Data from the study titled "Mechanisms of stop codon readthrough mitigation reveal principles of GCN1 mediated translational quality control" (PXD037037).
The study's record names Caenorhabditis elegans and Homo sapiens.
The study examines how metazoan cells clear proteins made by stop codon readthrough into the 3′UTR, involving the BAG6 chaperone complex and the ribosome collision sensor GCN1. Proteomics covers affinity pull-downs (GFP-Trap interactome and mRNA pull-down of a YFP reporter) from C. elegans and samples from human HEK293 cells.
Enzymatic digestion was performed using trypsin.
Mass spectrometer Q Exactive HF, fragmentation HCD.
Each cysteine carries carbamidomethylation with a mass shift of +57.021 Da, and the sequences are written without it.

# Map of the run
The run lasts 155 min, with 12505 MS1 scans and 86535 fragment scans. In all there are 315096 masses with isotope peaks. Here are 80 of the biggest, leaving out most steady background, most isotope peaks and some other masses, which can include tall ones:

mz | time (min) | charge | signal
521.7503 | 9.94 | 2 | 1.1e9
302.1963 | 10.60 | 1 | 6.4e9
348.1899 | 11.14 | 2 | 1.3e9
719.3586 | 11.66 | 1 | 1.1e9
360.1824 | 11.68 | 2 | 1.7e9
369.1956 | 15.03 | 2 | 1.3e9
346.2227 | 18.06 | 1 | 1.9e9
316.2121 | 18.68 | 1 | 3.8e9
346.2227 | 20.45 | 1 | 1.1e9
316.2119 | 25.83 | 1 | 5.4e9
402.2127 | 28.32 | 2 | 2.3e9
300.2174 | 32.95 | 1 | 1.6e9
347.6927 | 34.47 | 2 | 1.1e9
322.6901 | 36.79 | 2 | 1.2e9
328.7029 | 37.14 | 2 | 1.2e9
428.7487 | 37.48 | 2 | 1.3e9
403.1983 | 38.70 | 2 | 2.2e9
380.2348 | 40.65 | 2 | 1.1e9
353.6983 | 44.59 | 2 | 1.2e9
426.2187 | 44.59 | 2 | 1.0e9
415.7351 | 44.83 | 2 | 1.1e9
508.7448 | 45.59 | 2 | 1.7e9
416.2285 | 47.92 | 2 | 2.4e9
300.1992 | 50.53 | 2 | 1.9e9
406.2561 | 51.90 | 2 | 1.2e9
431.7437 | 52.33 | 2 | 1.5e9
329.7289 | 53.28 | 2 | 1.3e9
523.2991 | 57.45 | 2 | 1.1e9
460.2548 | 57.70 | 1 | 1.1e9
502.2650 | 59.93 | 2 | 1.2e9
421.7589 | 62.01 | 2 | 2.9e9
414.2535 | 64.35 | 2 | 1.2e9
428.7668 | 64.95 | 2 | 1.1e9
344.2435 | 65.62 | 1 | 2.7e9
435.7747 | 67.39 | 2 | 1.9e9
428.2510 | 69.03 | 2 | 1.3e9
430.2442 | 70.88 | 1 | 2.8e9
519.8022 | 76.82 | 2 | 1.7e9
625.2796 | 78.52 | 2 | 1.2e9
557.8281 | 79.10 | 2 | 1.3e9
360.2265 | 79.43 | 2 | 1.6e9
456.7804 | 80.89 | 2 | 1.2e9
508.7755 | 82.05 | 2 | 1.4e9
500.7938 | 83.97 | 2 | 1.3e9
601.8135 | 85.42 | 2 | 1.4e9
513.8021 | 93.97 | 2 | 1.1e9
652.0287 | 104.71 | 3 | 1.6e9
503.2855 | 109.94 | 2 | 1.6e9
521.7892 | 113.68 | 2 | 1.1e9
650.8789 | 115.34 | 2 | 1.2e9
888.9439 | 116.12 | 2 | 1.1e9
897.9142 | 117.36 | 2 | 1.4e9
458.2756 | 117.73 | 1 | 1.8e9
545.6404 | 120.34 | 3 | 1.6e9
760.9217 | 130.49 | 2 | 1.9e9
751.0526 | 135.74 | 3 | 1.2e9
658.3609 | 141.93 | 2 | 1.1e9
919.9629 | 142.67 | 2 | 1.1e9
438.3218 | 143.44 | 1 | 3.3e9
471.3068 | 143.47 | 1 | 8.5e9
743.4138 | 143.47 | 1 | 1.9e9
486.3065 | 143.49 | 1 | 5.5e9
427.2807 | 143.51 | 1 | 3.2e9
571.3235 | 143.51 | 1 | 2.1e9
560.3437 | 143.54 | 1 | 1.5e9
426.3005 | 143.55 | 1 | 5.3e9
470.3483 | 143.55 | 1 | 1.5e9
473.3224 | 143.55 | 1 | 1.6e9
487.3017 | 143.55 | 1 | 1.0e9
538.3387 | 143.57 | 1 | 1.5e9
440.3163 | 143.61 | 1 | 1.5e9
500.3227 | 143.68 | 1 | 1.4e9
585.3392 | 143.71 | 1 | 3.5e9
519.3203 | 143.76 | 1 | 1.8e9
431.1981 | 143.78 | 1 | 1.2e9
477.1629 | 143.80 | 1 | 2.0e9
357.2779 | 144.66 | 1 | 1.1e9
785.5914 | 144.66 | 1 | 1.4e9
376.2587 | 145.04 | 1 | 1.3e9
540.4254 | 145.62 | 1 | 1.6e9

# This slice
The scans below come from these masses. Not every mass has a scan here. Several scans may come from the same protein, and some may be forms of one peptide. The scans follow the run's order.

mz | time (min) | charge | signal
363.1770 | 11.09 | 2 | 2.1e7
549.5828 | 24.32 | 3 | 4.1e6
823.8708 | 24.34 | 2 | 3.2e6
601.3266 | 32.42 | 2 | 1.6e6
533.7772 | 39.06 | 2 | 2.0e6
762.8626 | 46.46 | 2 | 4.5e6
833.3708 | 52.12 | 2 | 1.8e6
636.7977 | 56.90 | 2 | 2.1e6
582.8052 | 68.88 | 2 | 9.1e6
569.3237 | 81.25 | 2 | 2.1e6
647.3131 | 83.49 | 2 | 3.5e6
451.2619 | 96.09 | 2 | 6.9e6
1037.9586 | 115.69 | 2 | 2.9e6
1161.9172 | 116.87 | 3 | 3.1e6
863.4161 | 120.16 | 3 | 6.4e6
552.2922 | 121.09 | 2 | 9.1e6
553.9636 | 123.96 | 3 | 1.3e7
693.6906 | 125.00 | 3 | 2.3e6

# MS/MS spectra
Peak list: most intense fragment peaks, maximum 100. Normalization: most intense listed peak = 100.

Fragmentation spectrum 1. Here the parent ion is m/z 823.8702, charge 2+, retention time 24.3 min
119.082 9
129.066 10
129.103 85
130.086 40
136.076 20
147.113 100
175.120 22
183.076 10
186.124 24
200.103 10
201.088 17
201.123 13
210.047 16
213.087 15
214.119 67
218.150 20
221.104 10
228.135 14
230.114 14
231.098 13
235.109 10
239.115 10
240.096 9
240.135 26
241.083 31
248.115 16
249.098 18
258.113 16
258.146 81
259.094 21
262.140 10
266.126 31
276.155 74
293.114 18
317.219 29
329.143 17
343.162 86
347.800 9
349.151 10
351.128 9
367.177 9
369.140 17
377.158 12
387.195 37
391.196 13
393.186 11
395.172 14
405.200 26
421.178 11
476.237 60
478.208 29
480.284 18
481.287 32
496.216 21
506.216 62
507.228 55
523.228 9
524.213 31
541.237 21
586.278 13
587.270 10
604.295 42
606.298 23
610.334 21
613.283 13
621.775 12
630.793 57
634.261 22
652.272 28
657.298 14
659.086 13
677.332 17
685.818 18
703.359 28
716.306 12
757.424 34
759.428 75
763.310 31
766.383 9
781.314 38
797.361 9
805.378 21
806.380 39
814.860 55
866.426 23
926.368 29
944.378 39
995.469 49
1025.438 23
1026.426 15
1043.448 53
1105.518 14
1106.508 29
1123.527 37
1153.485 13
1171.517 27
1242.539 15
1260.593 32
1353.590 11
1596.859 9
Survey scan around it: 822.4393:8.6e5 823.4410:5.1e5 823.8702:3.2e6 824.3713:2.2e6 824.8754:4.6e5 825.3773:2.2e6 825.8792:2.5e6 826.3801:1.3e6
Fragment matches:
| m/z | ion |
|---|---|
| 147.11 | y1 +K |
| 276.16 | y2 +E |
| 405.20 | y3 +E |
| 476.24 | y4 +A |
| 604.30 | y5 +Q |
| 703.36 | y6 +V |
| 866.43 | y7 +Y |
| 995.47 | y8 +E |
| 1123.53 | y9 +Q |
| 1260.59 | y10 +H |
| 630.79 | y10++ |
| 259.09 | b2 +EE |
| 524.21 | b4 +QH |
| 652.27 | b5 +Q |
| 781.31 | b6 +E |
| 944.38 | b7 +Y |
| 1043.45 | b8 +V |
| 1171.52 | b9 +Q |
| 1242.54 | b10 +A |
| 621.78 | b10++ |
| 129.10 | y1-H2O |
| 130.09 | y1-NH3 |
| 258.15 | y2-H2O |
| 387.20 | y3-H2O |
| 586.28 | y5-H2O |
| 587.27 | y5-NH3 |
| 1105.52 | y9-H2O |
| 1106.51 | y9-NH3 |
| 685.82 | y11-H2O++ |
| 241.08 | b2-H2O |
| 369.14 | b3-H2O |
| 634.26 | b5-H2O |
| 763.31 | b6-H2O |
| 926.37 | b7-H2O |
| 1025.44 | b8-H2O |
| 1026.43 | b8-NH3 |
| 1153.49 | b9-H2O |
| 1353.59 | b11-H2O |
| 231.10 | a2 |
| 496.22 | a4 |
| 814.86 | precursor-H2O++ |
| 183.08 | int. AE-H2O |
| 200.10 | int. QA |
| 201.09 | int. AE |
| 228.14 | int. VQ |
| 266.13 | int. QH |
| 293.11 | int. EY |
| 391.20 | int. YVQ |
| 523.23 | int. EQHQ |
| 136.08 | imm. Y |
Proposed sequence: EEQHQEYVQAEEK, near certain
Source protein: SnoaL-like domain-containing protein (CELE_Y48E1C.4, Q8I0Z3)

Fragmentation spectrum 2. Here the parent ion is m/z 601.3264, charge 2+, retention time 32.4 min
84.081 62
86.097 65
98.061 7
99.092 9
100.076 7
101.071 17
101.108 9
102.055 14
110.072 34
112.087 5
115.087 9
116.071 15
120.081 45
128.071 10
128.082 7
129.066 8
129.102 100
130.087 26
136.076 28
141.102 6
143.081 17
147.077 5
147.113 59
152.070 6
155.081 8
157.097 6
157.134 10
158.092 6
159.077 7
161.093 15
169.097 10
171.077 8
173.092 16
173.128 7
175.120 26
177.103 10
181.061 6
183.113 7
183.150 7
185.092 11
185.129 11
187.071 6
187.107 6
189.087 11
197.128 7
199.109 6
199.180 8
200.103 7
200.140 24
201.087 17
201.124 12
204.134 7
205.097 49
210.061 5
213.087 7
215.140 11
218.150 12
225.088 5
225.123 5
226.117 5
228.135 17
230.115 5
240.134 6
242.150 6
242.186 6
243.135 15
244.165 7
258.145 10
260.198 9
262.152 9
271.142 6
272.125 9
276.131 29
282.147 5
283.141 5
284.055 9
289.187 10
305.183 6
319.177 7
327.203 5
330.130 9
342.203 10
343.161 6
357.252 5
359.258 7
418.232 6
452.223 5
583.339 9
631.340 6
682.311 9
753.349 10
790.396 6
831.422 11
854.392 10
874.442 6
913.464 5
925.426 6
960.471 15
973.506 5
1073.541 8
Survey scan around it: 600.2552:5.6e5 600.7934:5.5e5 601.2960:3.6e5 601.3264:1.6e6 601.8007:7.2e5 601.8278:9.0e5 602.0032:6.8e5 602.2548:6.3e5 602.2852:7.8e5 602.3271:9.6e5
Fragment matches:
| m/z | ion |
|---|---|
| 147.11 | y1 +K |
| 218.15 | y2 +A |
| 289.19 | y3 +A |
| 418.23 | y4 +E |
| 631.34 | y7 +AAA |
| 831.42 | y9 +AE |
| 960.47 | y10 +E |
| 1073.54 | y11 +L |
| 242.19 | b2 +KL |
| 913.46 | b9 |
| 129.10 | y1-H2O |
| 130.09 | y1-NH3 |
| 200.14 | y2-H2O |
| 201.12 | y2-NH3 |
| 101.11 | a1 |
| 84.08 | imm. K-NH3 |
| 86.10 | imm. L/I |
| 102.06 | imm. E |
Proposed sequence: KLEAEAAAEAAK, near certain
Source protein: Serine/threonine-protein kinase PRP4 homolog (prpf-4, Q19727)

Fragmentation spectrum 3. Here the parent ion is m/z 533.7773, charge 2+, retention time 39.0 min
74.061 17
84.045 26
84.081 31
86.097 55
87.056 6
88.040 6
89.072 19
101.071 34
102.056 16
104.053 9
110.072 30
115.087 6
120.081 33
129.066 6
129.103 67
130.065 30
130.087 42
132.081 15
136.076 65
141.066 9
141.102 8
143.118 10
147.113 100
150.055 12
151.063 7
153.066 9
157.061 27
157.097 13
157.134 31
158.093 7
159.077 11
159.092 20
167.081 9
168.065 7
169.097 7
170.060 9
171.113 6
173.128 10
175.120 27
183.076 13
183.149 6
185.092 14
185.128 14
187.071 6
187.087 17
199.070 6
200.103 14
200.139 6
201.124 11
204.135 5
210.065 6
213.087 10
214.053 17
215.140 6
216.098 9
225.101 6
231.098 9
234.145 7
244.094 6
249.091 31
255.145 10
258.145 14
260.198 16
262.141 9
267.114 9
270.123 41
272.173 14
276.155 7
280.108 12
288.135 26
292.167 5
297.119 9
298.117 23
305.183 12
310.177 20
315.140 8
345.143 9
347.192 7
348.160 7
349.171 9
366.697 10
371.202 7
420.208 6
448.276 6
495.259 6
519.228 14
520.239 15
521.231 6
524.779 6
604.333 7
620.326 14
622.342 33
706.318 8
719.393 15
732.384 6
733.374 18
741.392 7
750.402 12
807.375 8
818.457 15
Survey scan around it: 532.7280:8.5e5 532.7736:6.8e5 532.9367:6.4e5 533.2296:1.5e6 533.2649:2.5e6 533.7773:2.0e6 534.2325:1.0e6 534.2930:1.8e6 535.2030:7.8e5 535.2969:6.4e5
Fragment matches:
| m/z | ion |
|---|---|
| 147.11 | y1 +K |
| 234.15 | y2 +S |
| 305.18 | y3 +A |
| 420.21 | y4 +D |
| 620.33 | y6 +TV |
| 719.39 | y7 +V |
| 818.46 | y8 +V |
| 249.09 | b2 +TM(+15.99) |
| 348.16 | b3 +V |
| 129.10 | y1-H2O |
| 130.09 | y1-NH3 |
| 185.09 | b2-CH4SO |
| 74.06 | a1 |
| 84.08 | imm. K-NH3 |
| 88.04 | imm. D |
| 104.05 | imm. M |
Proposed sequence: TM(+15.99)VVTVDASK, near certain
Source protein: Tripeptidyl-peptidase 2 (tpp-2, Q09541)

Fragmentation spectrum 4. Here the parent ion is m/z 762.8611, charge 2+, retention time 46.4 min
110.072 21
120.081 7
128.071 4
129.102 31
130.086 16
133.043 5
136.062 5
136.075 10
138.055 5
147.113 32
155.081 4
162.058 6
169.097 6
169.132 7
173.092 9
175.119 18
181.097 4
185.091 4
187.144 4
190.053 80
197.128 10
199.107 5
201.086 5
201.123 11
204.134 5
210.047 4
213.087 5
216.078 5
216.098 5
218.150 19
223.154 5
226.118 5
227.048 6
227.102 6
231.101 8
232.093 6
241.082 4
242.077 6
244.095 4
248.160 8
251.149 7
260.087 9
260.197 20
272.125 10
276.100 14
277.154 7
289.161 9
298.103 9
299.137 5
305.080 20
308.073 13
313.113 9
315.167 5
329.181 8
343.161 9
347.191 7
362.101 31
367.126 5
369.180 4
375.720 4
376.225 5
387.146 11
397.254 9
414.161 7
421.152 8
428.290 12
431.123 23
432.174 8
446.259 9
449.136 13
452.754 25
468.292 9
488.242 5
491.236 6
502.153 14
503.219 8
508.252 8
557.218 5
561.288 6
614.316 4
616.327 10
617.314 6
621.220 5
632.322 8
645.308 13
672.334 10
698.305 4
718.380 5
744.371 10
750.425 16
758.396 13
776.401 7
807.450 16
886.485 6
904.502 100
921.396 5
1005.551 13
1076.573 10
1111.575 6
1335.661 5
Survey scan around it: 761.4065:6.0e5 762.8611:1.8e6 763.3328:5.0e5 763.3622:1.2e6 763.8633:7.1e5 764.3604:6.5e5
Fragment matches:
| m/z | ion |
|---|---|
| 147.11 | y1 +K |
| 260.20 | y2 +L |
| 397.25 | y3 +H |
| 468.29 | y4 +A |
| 750.43 | y7 +PGQ |
| 375.72 | y7++ |
| 807.45 | y8 +G |
| 904.50 | y9 +P |
| 452.75 | y9++ |
| 1005.55 | y10 +T |
| 1076.57 | y11 +A |
| 1335.66 | y14 +DGS |
| 190.05 | b1 +(+42.01)-M(+15.99) |
| 305.08 | b2 +D |
| 362.10 | b3 +G |
| 449.14 | b4 +S |
| 621.22 | b6 +AT |
| 129.10 | y1-H2O |
| 130.09 | y1-NH3 |
| 241.08 | b2-CH4SO |
| 298.10 | b3-CH4SO |
| 431.12 | b4-H2O |
| 502.15 | b5-H2O |
| 557.22 | b6-CH4SO |
| 162.06 | a1 |
| 155.08 | int. PG |
| 173.09 | int. AT |
| 181.10 | int. TP-H2O |
| 199.11 | int. TP |
| 216.10 | int. GSA |
| 223.15 | int. HL-CO |
| 242.08 | int. DGS-H2O |
| 251.15 | int. HL |
| 260.09 | int. DGS |
| 491.24 | int. PGQAH |
| 508.25 | int. PGPGQA |
| 110.07 | imm. H |
Proposed sequence: (+42.01)-M(+15.99)DGSATPGPGQAHLK, near certain
Source protein: DNA-directed RNA polymerases I, II, and III subunit RPABC4 (rpb-12, Q9U3I0)

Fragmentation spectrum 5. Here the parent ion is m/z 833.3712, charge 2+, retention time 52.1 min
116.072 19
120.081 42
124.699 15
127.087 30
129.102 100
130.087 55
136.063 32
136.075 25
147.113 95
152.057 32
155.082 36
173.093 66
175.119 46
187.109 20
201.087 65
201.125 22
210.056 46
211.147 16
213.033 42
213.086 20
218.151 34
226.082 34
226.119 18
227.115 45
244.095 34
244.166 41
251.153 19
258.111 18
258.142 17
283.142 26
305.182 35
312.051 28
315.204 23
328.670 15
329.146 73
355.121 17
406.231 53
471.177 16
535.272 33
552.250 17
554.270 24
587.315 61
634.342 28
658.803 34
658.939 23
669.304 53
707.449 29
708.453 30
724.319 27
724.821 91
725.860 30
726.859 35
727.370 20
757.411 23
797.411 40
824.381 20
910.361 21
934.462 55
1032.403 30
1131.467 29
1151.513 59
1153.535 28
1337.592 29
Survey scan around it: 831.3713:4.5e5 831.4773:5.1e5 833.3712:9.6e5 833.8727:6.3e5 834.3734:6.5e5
Fragment matches:
| m/z | ion |
|---|---|
| 147.11 | y1 +K |
| 218.15 | y2 +A |
| 305.18 | y3 +S |
| 406.23 | y4 +T |
| 535.27 | y5 +E |
| 634.34 | y6 +V |
| 797.41 | y7 +Y |
| 934.46 | y8 +H |
| 1151.51 | y10 +GC |
| 1337.59 | y11 +W |
| 669.30 | y11++ |
| 201.09 | b2 +AE |
| 329.15 | b3 +Q |
| 1032.40 | b8 |
| 1131.47 | b9 +V |
| 129.10 | y1-H2O |
| 130.09 | y1-NH3 |
| 201.13 | y2-NH3 |
| 724.32 | y12-H2O++ |
| 724.82 | y12-NH3++ |
| 173.09 | a2 |
| 258.11 | int. EQ |
| 355.12 | int. GCH |
| 136.08 | imm. Y |
Proposed sequence: AEQWGCHYVETSAK, near certain
Source protein: small monomeric GTPase (ral-1, H2L0Q6)

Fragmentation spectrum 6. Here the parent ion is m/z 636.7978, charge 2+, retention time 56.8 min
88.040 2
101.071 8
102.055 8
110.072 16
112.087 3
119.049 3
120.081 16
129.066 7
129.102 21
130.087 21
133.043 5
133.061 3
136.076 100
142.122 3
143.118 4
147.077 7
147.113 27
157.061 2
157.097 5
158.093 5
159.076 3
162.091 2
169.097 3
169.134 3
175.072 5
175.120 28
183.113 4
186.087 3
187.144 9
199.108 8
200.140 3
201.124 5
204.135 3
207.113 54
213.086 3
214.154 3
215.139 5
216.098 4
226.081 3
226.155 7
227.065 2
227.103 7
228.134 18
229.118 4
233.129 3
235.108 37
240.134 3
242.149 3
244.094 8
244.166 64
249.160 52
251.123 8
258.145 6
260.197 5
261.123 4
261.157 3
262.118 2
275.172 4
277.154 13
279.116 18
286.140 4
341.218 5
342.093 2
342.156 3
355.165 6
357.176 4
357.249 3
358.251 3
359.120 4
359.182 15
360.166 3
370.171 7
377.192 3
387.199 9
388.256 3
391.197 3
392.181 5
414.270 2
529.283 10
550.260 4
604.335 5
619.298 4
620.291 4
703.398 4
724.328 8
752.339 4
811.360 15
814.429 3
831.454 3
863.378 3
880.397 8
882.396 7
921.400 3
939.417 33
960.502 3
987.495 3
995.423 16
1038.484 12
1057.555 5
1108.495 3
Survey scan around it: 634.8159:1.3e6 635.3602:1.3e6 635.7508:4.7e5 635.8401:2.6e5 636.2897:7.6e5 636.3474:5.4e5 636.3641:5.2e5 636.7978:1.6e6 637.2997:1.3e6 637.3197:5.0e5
Fragment matches:
| m/z | ion |
|---|---|
| 175.12 | y1 +R |
| 387.20 | y3 +PD |
| 550.26 | y4 +Y |
| 724.33 | y6 +SS |
| 811.36 | y7 +S |
| 882.40 | y8 +A |
| 939.42 | y9 +G |
| 1038.48 | y10 +V |
| 235.11 | b2 +SF |
| 391.20 | b4 +VG |
| 158.09 | y1-NH3 |
| 370.17 | y3-NH3 |
| 921.40 | y9-H2O |
| 207.11 | a2 |
| 216.10 | int. GAS |
| 228.13 | int. VGA |
| 88.04 | imm. D |
| 112.09 | imm. R-NH3 |
| 120.08 | imm. F |
| 136.08 | imm. Y |
Proposed sequence: SFVGASSSYPDR, near certain
Source protein: Tripeptidyl-peptidase 2 (tpp-2, Q09541)

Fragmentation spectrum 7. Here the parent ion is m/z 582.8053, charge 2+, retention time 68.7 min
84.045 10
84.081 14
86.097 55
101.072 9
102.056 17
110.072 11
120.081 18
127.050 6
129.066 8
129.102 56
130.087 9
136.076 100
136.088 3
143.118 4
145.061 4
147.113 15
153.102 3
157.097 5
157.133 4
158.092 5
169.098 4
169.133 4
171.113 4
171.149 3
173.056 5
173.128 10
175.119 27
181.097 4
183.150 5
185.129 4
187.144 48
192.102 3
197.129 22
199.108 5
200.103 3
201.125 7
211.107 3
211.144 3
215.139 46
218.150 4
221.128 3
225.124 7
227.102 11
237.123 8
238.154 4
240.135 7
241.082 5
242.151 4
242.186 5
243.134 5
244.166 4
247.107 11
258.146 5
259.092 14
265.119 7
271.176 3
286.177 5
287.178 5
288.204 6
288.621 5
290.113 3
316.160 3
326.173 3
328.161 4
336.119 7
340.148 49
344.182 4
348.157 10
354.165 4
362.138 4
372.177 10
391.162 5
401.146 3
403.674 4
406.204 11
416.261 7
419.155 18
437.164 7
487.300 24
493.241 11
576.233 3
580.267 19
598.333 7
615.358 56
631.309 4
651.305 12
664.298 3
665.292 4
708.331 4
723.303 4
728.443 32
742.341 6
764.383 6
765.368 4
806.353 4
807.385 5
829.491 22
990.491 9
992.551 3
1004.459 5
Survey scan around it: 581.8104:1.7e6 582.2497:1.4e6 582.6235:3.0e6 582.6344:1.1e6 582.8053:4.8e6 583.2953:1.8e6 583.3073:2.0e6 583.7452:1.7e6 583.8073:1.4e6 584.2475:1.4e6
Fragment matches:
| m/z | ion |
|---|---|
| 175.12 | y1 +R |
| 288.20 | y2 +I |
| 416.26 | y3 +Q |
| 487.30 | y4 +A |
| 615.36 | y5 +Q |
| 728.44 | y6 +I |
| 829.49 | y7 +T |
| 992.55 | y8 +Y |
| 173.06 | b2 +GD |
| 336.12 | b3 +Y |
| 437.16 | b4 +T |
| 990.49 | b9 |
| 158.09 | y1-NH3 |
| 271.18 | y2-NH3 |
| 598.33 | y5-NH3 |
| 419.16 | b4-H2O |
| 145.06 | a2 |
| 328.16 | int. QAQ |
| 84.05 | imm. Q-NH3 |
| 86.10 | imm. L/I |
| 101.07 | imm. Q |
| 136.08 | imm. Y |
Proposed sequence: GDYTIQAQIR, near certain
Source protein: Tripeptidyl-peptidase 2 (tpp-2, Q09541)

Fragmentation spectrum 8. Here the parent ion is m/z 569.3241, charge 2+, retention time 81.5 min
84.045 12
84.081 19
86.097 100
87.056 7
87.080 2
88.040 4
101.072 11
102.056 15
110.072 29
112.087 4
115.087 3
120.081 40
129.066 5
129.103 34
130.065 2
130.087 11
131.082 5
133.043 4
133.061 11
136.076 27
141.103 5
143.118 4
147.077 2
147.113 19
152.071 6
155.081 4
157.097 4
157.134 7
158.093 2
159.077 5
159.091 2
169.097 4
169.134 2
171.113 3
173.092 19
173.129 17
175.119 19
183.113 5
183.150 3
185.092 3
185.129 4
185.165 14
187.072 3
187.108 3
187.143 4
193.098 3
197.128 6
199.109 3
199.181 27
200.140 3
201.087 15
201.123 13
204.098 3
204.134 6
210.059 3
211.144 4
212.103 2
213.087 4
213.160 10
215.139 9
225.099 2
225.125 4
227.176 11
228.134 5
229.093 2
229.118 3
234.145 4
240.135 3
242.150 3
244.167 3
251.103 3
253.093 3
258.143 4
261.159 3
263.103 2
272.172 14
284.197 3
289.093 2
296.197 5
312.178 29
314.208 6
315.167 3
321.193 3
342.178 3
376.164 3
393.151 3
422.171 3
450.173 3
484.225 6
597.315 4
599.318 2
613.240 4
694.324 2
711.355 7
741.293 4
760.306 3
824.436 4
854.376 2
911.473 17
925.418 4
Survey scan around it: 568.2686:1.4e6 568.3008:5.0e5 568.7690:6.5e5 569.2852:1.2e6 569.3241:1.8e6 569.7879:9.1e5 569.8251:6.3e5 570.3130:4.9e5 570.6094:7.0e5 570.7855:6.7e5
Fragment matches:
| m/z | ion |
|---|---|
| 175.12 | y1 +R |
| 312.18 | y2 +H |
| 484.23 | y4 +GD |
| 597.32 | y5 +I |
| 711.36 | y6 +N |
| 824.44 | y7 +L |
| 911.47 | y8 +S |
| 227.18 | b2 +IL |
| 314.21 | b3 +S |
| 158.09 | y1-NH3 |
| 694.32 | y6-NH3 |
| 296.20 | b3-H2O |
| 199.18 | a2 |
| 315.17 | int. SLN |
| 86.10 | imm. L/I |
| 87.06 | imm. N |
| 88.04 | imm. D |
| 110.07 | imm. H |
| 112.09 | imm. R-NH3 |
Proposed sequence: ILSLNIGDHR, near certain
Source protein: Tripeptidyl-peptidase 2 (tpp-2, Q09541)

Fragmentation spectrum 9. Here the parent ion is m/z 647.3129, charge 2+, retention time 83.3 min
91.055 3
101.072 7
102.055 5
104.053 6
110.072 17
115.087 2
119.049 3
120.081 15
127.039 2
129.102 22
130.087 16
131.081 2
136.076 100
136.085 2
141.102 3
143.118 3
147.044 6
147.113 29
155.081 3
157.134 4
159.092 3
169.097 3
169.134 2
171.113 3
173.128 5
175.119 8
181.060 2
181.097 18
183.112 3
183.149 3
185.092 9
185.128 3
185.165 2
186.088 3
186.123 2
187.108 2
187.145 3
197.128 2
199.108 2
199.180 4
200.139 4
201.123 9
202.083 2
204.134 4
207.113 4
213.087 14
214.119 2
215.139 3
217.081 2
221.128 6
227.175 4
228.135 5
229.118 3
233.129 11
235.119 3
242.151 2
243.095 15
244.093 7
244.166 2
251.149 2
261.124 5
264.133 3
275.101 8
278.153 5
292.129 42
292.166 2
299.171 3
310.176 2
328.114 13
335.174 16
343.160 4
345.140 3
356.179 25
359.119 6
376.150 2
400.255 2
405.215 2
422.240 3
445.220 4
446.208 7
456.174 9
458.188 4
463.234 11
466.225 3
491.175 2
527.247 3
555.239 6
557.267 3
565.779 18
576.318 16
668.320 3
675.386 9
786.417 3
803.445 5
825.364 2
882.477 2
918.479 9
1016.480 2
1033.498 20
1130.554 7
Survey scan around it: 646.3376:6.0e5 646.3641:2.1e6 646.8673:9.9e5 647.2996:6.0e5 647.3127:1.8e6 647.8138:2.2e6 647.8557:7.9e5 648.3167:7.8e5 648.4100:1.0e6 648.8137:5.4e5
Fragment matches:
| m/z | ion |
|---|---|
| 147.11 | y1 +K |
| 278.15 | y2 +M |
| 335.17 | y3 +G |
| 463.23 | y4 +Q |
| 576.32 | y5 +L |
| 675.39 | y6 +V |
| 803.45 | y7 +Q |
| 918.48 | y8 +D |
| 1033.50 | y9 +D |
| 1130.55 | y10 +P |
| 565.78 | y10++ |
| 261.12 | b2 +YP |
| 376.15 | b3 +D |
| 491.18 | b4 +D |
| 1016.48 | b9 |
| 129.10 | y1-H2O |
| 130.09 | y1-NH3 |
| 445.22 | y4-H2O |
| 446.21 | y4-NH3 |
| 786.42 | y7-NH3 |
| 557.27 | y10-NH3++ |
| 233.13 | a2 |
| 185.09 | int. PD-CO |
| 186.09 | int. QG |
| 200.14 | int. QV-CO |
| 213.09 | int. PD |
| 228.14 | int. QV |
| 242.15 | int. LQ |
| 244.09 | int. DQ |
| 299.17 | int. LQG |
| 328.11 | int. PDD |
| 343.16 | int. DQV |
| 359.12 | int. DDQ |
| 456.17 | int. PDDQ |
| 458.19 | int. DDQV |
| 555.24 | int. PDDQV |
| 101.07 | imm. Q |
| 104.05 | imm. M |
| 136.08 | imm. Y |
Proposed sequence: YPDDQVLQGMK, near certain
Source protein: Tripeptidyl-peptidase 2 (tpp-2, Q09541)

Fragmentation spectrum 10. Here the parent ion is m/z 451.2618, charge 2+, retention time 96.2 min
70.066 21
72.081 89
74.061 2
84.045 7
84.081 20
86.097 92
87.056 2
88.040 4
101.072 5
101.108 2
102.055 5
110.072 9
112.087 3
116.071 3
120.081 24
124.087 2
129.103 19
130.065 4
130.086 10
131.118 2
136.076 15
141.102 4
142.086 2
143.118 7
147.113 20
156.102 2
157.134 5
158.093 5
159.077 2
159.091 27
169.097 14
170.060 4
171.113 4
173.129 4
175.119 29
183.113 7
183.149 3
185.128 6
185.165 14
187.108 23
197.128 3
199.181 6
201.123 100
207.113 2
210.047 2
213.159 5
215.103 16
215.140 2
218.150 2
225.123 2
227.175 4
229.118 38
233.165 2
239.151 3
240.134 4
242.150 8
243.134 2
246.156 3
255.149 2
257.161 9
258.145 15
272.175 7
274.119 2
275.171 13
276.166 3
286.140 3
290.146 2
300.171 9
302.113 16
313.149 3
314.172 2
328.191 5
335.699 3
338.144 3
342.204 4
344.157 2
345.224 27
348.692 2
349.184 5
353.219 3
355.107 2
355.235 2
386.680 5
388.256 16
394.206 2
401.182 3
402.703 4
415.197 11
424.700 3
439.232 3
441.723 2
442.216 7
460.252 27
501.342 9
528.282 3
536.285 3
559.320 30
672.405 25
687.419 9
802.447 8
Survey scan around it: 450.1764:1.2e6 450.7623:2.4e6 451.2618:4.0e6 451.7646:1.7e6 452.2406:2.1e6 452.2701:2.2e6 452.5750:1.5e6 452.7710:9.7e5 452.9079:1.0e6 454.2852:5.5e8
Fragment matches:
| m/z | ion |
|---|---|
| 147.11 | y1 +K |
| 275.17 | y2 +Q |
| 388.26 | y3 +L |
| 501.34 | y4 +L |
| 687.42 | y5 +W |
| 802.45 | y6 +D |
| 215.10 | b2 +VD |
| 401.18 | b3 +W |
| 129.10 | y1-H2O |
| 130.09 | y1-NH3 |
| 257.16 | y2-H2O |
| 258.15 | y2-NH3 |
| 335.70 | y5-NH3++ |
| 187.11 | a2 |
| 355.24 | int. LLQ |
| 415.20 | int. DWL |
| 528.28 | int. DWLL |
| 72.08 | imm. V |
| 84.05 | imm. Q-NH3 |
| 84.08 | imm. K-NH3 |
| 86.10 | imm. L/I |
| 88.04 | imm. D |
| 101.07 | imm. Q |
| 101.11 | imm. K |
| 159.09 | imm. W |
Proposed sequence: VDWLLQK, near certain
Source protein: SnoaL-like domain-containing protein (CELE_Y48E1C.4, Q8I0Z3)

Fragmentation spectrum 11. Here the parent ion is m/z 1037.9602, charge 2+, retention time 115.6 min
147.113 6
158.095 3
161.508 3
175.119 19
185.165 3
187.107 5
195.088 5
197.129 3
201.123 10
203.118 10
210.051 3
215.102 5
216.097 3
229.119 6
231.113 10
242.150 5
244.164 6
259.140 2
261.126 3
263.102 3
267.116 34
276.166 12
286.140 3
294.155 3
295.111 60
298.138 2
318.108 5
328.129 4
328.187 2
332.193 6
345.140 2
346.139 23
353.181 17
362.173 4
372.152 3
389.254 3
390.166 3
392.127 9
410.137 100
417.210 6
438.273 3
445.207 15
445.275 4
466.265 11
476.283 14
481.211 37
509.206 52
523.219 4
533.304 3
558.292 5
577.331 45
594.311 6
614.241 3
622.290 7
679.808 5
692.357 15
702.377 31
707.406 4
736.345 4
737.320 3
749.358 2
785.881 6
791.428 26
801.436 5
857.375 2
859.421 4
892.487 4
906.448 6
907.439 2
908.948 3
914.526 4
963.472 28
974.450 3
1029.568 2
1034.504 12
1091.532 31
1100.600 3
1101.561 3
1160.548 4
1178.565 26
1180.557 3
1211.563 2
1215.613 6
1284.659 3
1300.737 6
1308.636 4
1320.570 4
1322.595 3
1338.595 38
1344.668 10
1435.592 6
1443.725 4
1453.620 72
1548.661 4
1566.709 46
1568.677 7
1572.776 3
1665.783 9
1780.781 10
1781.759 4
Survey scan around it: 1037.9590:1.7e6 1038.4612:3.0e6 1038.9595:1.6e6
Fragment matches:
| m/z | ion |
|---|---|
| 175.12 | y1 +R |
| 276.17 | y2 +T |
| 389.25 | y3 +I |
| 476.28 | y4 +S |
| 577.33 | y5 +T |
| 692.36 | y6 +D |
| 791.43 | y7 +V |
| 906.45 | y8 +D |
| 963.47 | y9 +G |
| 1034.50 | y10 +A |
| 1091.53 | y11 +G |
| 1178.57 | y12 +S |
| 1338.60 | y13 +C |
| 1453.62 | y14 +D |
| 1566.71 | y15 +I |
| 1665.78 | y16 +V |
| 295.11 | b2 +M(+15.99)F |
| 410.14 | b3 +D |
| 509.21 | b4 +V |
| 622.29 | b5 +I |
| 737.32 | b6 +D |
| 158.10 | y1-NH3 |
| 259.14 | y2-NH3 |
| 1160.55 | y12-H2O |
| 231.11 | b2-CH4SO |
| 346.14 | b3-CH4SO |
| 392.13 | b3-H2O |
| 445.21 | b4-CH4SO |
| 558.29 | b5-CH4SO |
| 267.12 | a2 |
| 481.21 | a4 |
| 187.11 | int. DV-CO |
| 201.12 | int. SI |
| 215.10 | int. DV |
| 216.10 | int. SGA |
| 229.12 | int. ID |
| 263.10 | int. FD |
| 328.19 | int. DVI |
| 362.17 | int. FDV |
Proposed sequence: M(+15.99)FDVIDCSGAGDVDTSITR, near certain
Source protein: Tripeptidyl-peptidase 2 (tpp-2, Q09541)

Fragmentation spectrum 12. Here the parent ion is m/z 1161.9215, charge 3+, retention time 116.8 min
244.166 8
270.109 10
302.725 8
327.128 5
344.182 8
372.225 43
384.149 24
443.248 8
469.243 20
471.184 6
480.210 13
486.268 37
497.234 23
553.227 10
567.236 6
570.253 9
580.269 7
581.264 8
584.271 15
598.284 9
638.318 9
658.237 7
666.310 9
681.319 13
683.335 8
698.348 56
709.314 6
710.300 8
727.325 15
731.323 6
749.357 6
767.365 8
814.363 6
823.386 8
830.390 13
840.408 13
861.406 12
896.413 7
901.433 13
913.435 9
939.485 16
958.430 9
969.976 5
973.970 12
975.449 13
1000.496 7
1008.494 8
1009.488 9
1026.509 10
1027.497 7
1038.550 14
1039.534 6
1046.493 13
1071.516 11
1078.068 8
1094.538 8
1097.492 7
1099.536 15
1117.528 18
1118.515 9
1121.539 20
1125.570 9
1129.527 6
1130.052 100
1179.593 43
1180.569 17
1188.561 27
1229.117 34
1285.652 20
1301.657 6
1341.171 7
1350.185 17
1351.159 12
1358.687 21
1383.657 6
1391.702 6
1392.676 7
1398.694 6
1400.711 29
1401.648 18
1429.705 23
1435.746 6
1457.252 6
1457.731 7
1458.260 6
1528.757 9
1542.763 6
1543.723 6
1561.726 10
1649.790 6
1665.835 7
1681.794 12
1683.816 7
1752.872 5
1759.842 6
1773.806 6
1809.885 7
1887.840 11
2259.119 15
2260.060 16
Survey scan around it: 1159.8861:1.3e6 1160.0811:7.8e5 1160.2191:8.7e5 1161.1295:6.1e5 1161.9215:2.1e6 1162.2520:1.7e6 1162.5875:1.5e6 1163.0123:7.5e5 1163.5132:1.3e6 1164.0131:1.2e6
Fragment matches:
| m/z | ion |
|---|---|
| 372.23 | y3 +PQK |
| 486.27 | y4 +N |
| 698.35 | y6 +PD |
| 861.41 | y7 +Y |
| 975.45 | y8 +N |
| 1046.49 | y9 +A |
| 1117.53 | y10 +A |
| 1188.56 | y11 +A |
| 1301.66 | y12 +I |
| 1358.69 | y13 +G |
| 1429.71 | y14 +A |
| 1528.76 | y15 +V |
| 1665.84 | y16 +H |
| 1752.87 | y17 +S |
| 1809.89 | y18 +G |
| 973.97 | y19++ +H |
| 1009.49 | y20++ +A |
| 2259.12 | y23 +PSG |
| 1130.05 | y23++ |
| 1179.59 | y24++ +V |
| 1229.12 | y25++ +V |
| 1285.65 | y26++ +I |
| 1350.19 | y27++ +E |
| 1400.71 | y28++ +T |
| 1457.25 | y29++ +L |
| 1542.76 | y31++ +GN |
| 570.25 | b6 |
| 683.34 | b7 +L |
| 913.44 | b9 +TE |
| 1026.51 | b10 +I |
| 1125.57 | b11 +V |
| 469.24 | y4-NH3 |
| 584.27 | y5-NH3 |
| 681.32 | y6-NH3 |
| 958.43 | y8-NH3 |
| 1099.54 | y10-H2O |
| 1000.50 | y20-H2O++ |
| 1121.54 | y23-NH3++ |
| 1341.17 | y27-H2O++ |
| 1683.82 | y34-NH3++ |
| 553.23 | b6-NH3 |
| 666.31 | b7-NH3 |
| 767.37 | b8-NH3 |
| 896.41 | b9-NH3 |
| 1008.49 | b10-H2O |
| 1391.70 | b14-NH3 |
| 270.11 | int. PDG |
| 327.13 | int. PDN |
| 344.18 | int. LTE |
| 384.15 | int. PDGN |
| 443.25 | int. TEIV |
| 497.23 | int. PDGNL |
| 598.28 | int. PDGNLT |
Proposed sequence: VSPDGNLTEIVVPSGAHGSHVAGIAAANYPDNPQK as its M+1 isotope, near certain
Source protein: Tripeptidyl-peptidase 2 (tpp-2, Q09541)

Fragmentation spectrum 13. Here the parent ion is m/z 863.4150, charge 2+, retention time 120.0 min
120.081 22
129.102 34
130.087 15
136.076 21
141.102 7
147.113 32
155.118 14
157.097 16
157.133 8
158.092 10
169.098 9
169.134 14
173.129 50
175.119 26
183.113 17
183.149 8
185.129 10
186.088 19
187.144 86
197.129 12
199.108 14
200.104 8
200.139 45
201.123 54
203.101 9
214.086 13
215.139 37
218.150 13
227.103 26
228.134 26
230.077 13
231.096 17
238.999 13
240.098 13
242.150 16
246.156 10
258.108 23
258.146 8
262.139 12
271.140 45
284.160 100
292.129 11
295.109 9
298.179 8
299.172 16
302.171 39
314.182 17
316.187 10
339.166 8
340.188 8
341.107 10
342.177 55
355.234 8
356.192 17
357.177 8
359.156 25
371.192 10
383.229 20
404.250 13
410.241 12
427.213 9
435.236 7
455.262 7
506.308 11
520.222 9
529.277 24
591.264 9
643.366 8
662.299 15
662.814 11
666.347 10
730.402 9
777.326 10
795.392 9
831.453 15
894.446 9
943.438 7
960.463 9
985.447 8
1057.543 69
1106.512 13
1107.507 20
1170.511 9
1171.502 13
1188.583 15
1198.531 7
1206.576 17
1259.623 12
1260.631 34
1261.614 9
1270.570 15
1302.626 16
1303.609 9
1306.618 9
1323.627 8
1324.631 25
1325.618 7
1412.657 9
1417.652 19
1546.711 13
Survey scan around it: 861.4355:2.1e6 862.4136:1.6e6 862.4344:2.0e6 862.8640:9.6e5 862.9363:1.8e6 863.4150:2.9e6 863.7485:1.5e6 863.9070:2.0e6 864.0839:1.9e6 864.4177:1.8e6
Fragment matches:
| m/z | ion |
|---|---|
| 147.11 | y1 +K |
| 520.22 | y4 +DEE |
| 591.26 | y5 +A |
| 662.30 | y6 +A |
| 777.33 | y7 +D |
| 157.10 | b2 +GV |
| 271.14 | b3 +N |
| 342.18 | b4 +A |
| 455.26 | b5 +I |
| 130.09 | y1-NH3 |
| 258.15 | y2-H2O |
| 129.10 | a2 |
| 314.18 | a4 |
| 120.08 | imm. F |
Proposed sequence: GVNAIVFM(+15.99)VDAADEEK as its M+2 isotope, very likely
Source protein: ADP-ribosylation factor-like protein 8B (arl-8, G5EDC6)

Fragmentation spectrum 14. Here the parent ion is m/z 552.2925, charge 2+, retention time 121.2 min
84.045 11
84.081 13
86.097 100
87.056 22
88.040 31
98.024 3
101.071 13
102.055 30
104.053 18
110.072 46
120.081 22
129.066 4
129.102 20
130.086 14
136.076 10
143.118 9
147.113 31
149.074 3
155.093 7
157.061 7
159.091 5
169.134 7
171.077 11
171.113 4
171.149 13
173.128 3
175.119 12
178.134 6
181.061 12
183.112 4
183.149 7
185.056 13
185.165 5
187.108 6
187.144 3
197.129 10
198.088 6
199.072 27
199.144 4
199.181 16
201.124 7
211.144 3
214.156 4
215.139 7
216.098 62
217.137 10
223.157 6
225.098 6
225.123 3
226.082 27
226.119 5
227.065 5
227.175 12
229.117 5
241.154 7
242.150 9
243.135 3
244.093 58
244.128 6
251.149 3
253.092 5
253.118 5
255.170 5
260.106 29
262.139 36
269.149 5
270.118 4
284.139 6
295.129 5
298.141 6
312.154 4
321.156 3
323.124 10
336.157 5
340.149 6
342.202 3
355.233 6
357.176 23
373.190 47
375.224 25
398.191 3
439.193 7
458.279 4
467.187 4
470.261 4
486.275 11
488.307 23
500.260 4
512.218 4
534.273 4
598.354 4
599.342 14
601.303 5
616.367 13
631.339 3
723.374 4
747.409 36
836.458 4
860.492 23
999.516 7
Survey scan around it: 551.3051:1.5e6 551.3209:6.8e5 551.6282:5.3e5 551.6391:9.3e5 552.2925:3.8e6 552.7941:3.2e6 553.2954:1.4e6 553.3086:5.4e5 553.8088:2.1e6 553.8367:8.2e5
Fragment matches:
| m/z | ion |
|---|---|
| 147.11 | y1 +K |
| 262.14 | y2 +D |
| 375.22 | y3 +L |
| 488.31 | y4 +L |
| 616.37 | y5 +Q |
| 747.41 | y6 +M |
| 860.49 | y7 +L |
| 244.09 | b2 +NE |
| 357.18 | b3 +L |
| 129.10 | y1-H2O |
| 130.09 | y1-NH3 |
| 244.13 | y2-H2O |
| 598.35 | y5-H2O |
| 599.34 | y5-NH3 |
| 226.08 | b2-H2O |
| 227.07 | b2-NH3 |
| 340.15 | b3-NH3 |
| 87.06 | a1 |
| 216.10 | a2 |
| 199.18 | int. LL-CO |
| 201.12 | int. LD-CO |
| 214.16 | int. QL-CO |
| 215.14 | int. EL-CO |
| 225.12 | int. EL-H2O |
| 227.18 | int. LL |
| 229.12 | int. LD |
| 242.15 | int. QL |
| 243.14 | int. EL |
| 260.11 | int. MQ |
| 342.20 | int. LLD |
| 355.23 | int. QLL |
| 373.19 | int. LMQ |
| 470.26 | int. QLLD |
| 486.28 | int. LMQL |
| 84.05 | imm. E-H2O |
| 84.08 | imm. K-NH3 |
| 86.10 | imm. L/I |
| 88.04 | imm. D |
| 101.07 | imm. Q |
| 102.06 | imm. E |
| 104.05 | imm. M |
Proposed sequence: NELMQLLDK, near certain
Source protein: ADP-ribosylation factor-like protein 8B (arl-8, G5EDC6)

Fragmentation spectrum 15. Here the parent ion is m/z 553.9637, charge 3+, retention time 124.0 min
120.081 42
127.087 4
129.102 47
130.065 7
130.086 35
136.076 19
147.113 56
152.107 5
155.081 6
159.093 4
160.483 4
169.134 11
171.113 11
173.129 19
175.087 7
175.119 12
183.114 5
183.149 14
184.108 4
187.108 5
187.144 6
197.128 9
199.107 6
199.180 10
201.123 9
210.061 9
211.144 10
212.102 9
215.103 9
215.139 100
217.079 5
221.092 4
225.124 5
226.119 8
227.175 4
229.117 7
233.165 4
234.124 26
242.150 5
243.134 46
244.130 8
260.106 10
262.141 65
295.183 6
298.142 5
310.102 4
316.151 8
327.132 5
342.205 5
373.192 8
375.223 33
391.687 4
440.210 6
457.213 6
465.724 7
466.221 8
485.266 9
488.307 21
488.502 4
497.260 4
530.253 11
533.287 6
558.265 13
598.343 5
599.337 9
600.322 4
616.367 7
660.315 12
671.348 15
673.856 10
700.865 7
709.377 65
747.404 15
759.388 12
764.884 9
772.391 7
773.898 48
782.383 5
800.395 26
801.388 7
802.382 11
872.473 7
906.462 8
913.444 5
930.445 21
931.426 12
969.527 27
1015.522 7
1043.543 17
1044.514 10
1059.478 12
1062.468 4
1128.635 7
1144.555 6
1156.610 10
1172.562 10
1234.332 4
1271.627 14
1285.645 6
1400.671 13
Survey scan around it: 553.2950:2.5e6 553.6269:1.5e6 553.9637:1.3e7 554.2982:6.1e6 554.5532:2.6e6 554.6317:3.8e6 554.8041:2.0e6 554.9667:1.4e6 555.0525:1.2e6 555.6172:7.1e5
Against scan 14, the neutral mass is about 556.30 Da heavier. The peaks in common include scan 14's y1, y2, y3, y4, y5 and y6. Shifted by that mass: scan 14's b2 to 800.40 (b7 here).
Fragment matches:
| m/z | ion |
|---|---|
| 147.11 | y1 +K |
| 262.14 | y2 +D |
| 375.22 | y3 +L |
| 488.31 | y4 +L |
| 616.37 | y5 +Q |
| 747.40 | y6 +M |
| 673.86 | y11++ |
| 709.38 | y12++ +A |
| 773.90 | y13++ +E |
| 243.13 | b2 +LE |
| 671.35 | b6 |
| 800.40 | b7 +E |
| 1044.51 | b9 +LM |
| 1172.56 | b10 +Q |
| 1285.65 | b11 +L |
| 129.10 | y1-H2O |
| 130.09 | y1-NH3 |
| 244.13 | y2-H2O |
| 599.34 | y5-NH3 |
| 700.87 | y12-NH3++ |
| 225.12 | b2-H2O |
| 782.38 | b7-H2O |
| 215.14 | a2 |
| 772.39 | a7 |
| 199.18 | int. LL-CO |
| 201.12 | int. LD-CO |
| 227.18 | int. LL |
| 229.12 | int. LD |
| 242.15 | int. QL |
| 260.11 | int. MQ |
| 342.21 | int. LLD |
| 373.19 | int. LMQ |
Proposed sequence: LEASRNELMQLLDK, near certain
Source protein: ADP-ribosylation factor-like protein 8B (arl-8, G5EDC6)

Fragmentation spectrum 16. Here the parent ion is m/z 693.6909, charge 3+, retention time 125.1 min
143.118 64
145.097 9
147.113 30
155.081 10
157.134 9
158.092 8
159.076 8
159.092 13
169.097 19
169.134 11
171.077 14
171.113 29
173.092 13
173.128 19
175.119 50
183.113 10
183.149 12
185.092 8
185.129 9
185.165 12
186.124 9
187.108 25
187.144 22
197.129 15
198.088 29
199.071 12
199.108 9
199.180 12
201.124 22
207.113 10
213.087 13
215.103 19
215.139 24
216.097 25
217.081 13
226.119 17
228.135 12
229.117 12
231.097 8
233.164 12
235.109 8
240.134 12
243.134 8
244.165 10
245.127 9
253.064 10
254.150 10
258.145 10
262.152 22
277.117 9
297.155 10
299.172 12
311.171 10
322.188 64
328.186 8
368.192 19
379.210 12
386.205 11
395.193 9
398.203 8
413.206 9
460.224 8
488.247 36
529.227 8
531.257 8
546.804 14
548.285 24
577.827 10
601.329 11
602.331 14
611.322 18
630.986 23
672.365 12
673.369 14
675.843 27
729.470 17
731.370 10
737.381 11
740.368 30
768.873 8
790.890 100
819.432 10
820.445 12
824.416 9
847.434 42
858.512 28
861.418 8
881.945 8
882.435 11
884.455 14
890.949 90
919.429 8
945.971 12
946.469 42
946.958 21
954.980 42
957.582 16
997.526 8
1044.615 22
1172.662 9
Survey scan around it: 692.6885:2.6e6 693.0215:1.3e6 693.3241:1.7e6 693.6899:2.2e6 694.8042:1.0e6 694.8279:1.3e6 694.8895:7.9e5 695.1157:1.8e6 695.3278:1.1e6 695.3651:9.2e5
Fragment matches:
| m/z | ion |
|---|---|
| 175.12 | y1 +R |
| 322.19 | y2 +F |
| 226.12 | y3++ +E |
| 548.29 | y4 +P |
| 546.80 | y8++ |
| 611.32 | y9++ +E |
| 675.84 | y10++ +E |
| 740.37 | y11++ +E |
| 790.89 | y12++ +T |
| 847.43 | y13++ +I |
| 890.95 | y14++ +S |
| 954.98 | y15++ +Q |
| 171.11 | b2 +AV |
| 299.17 | b3 +Q |
| 386.21 | b4 +S |
| 158.09 | y1-NH3 |
| 531.26 | y4-NH3 |
| 881.95 | y14-H2O++ |
| 882.44 | y14-NH3++ |
| 945.97 | y15-H2O++ |
| 946.47 | y15-NH3++ |
| 368.19 | b4-H2O |
| 143.12 | a2 |
| 173.13 | int. SI-CO |
| 183.11 | int. SI-H2O |
| 187.14 | int. IT-CO |
| 197.13 | int. IT-H2O |
| 198.09 | int. QS-H2O |
| 201.12 | int. SI |
| 213.09 | int. TE-H2O |
| 215.14 | int. IT |
| 216.10 | int. QS |
| 228.14 | int. VQ |
| 231.10 | int. TE |
| 277.12 | int. EF |
Proposed sequence: AVQSITEEEFQRIPEFR, near certain
Source protein: L-aminoadipate-semialdehyde dehydrogenase-phosphopantetheinyl transferase (CELE_T04G9.4, Q22171)

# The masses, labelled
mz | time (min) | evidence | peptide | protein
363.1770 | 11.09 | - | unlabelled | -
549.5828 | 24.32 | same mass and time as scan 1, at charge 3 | EEQHQEYVQAEEK | SnoaL-like domain-containing protein (Q8I0Z3)
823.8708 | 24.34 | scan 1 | EEQHQEYVQAEEK | SnoaL-like domain-containing protein (Q8I0Z3)
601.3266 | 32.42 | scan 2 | KLEAEAAAEAAK | prpf-4
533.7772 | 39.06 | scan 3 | TM(+15.99)VVTVDASK | tpp-2
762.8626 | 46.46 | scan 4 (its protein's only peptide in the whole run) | (+42.01)-M(+15.99)DGSATPGPGQAHLK | rpb-12 (rests on one peptide)
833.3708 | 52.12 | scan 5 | AEQWGCHYVETSAK | ral-1
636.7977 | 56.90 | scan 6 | SFVGASSSYPDR | tpp-2
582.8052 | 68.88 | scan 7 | GDYTIQAQIR | tpp-2
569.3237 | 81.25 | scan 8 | ILSLNIGDHR | tpp-2
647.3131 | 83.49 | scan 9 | YPDDQVLQGMK | tpp-2
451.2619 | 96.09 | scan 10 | VDWLLQK | SnoaL-like domain-containing protein (Q8I0Z3)
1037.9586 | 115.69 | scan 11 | M(+15.99)FDVIDCSGAGDVDTSITR | tpp-2
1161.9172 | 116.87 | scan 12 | VSPDGNLTEIVVPSGAHGSHVAGIAAANYPDNPQK as its M+1 isotope | tpp-2
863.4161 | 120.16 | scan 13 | GVNAIVFM(+15.99)VDAADEEK as its M+2 isotope | arl-8
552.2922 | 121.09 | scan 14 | NELMQLLDK | arl-8
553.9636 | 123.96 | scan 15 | LEASRNELMQLLDK | arl-8
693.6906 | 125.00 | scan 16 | AVQSITEEEFQRIPEFR | L-aminoadipate-semialdehyde dehydrogenase-phosphopantetheinyl transferase (Q22171)

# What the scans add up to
- Scans 1 and 10: 2 peptides of SnoaL-like domain-containing protein (CELE_Y48E1C.4, Q8I0Z3). These scans cover residues 57-63 and 204-216 of its 228 residues.
- Scans 3, 6, 7, 8, 9, 11 and 12: 7 peptides of Tripeptidyl-peptidase 2 (tpp-2, Q09541). These scans cover residues 113-131, 298-332, 341-350, 653-662, 921-932 and 940-960 of its 1374 residues.
- Scans 13, 14 and 15: 3 peptides of ADP-ribosylation factor-like protein 8B (arl-8, G5EDC6). These scans cover residues 88-117 of its 185 residues.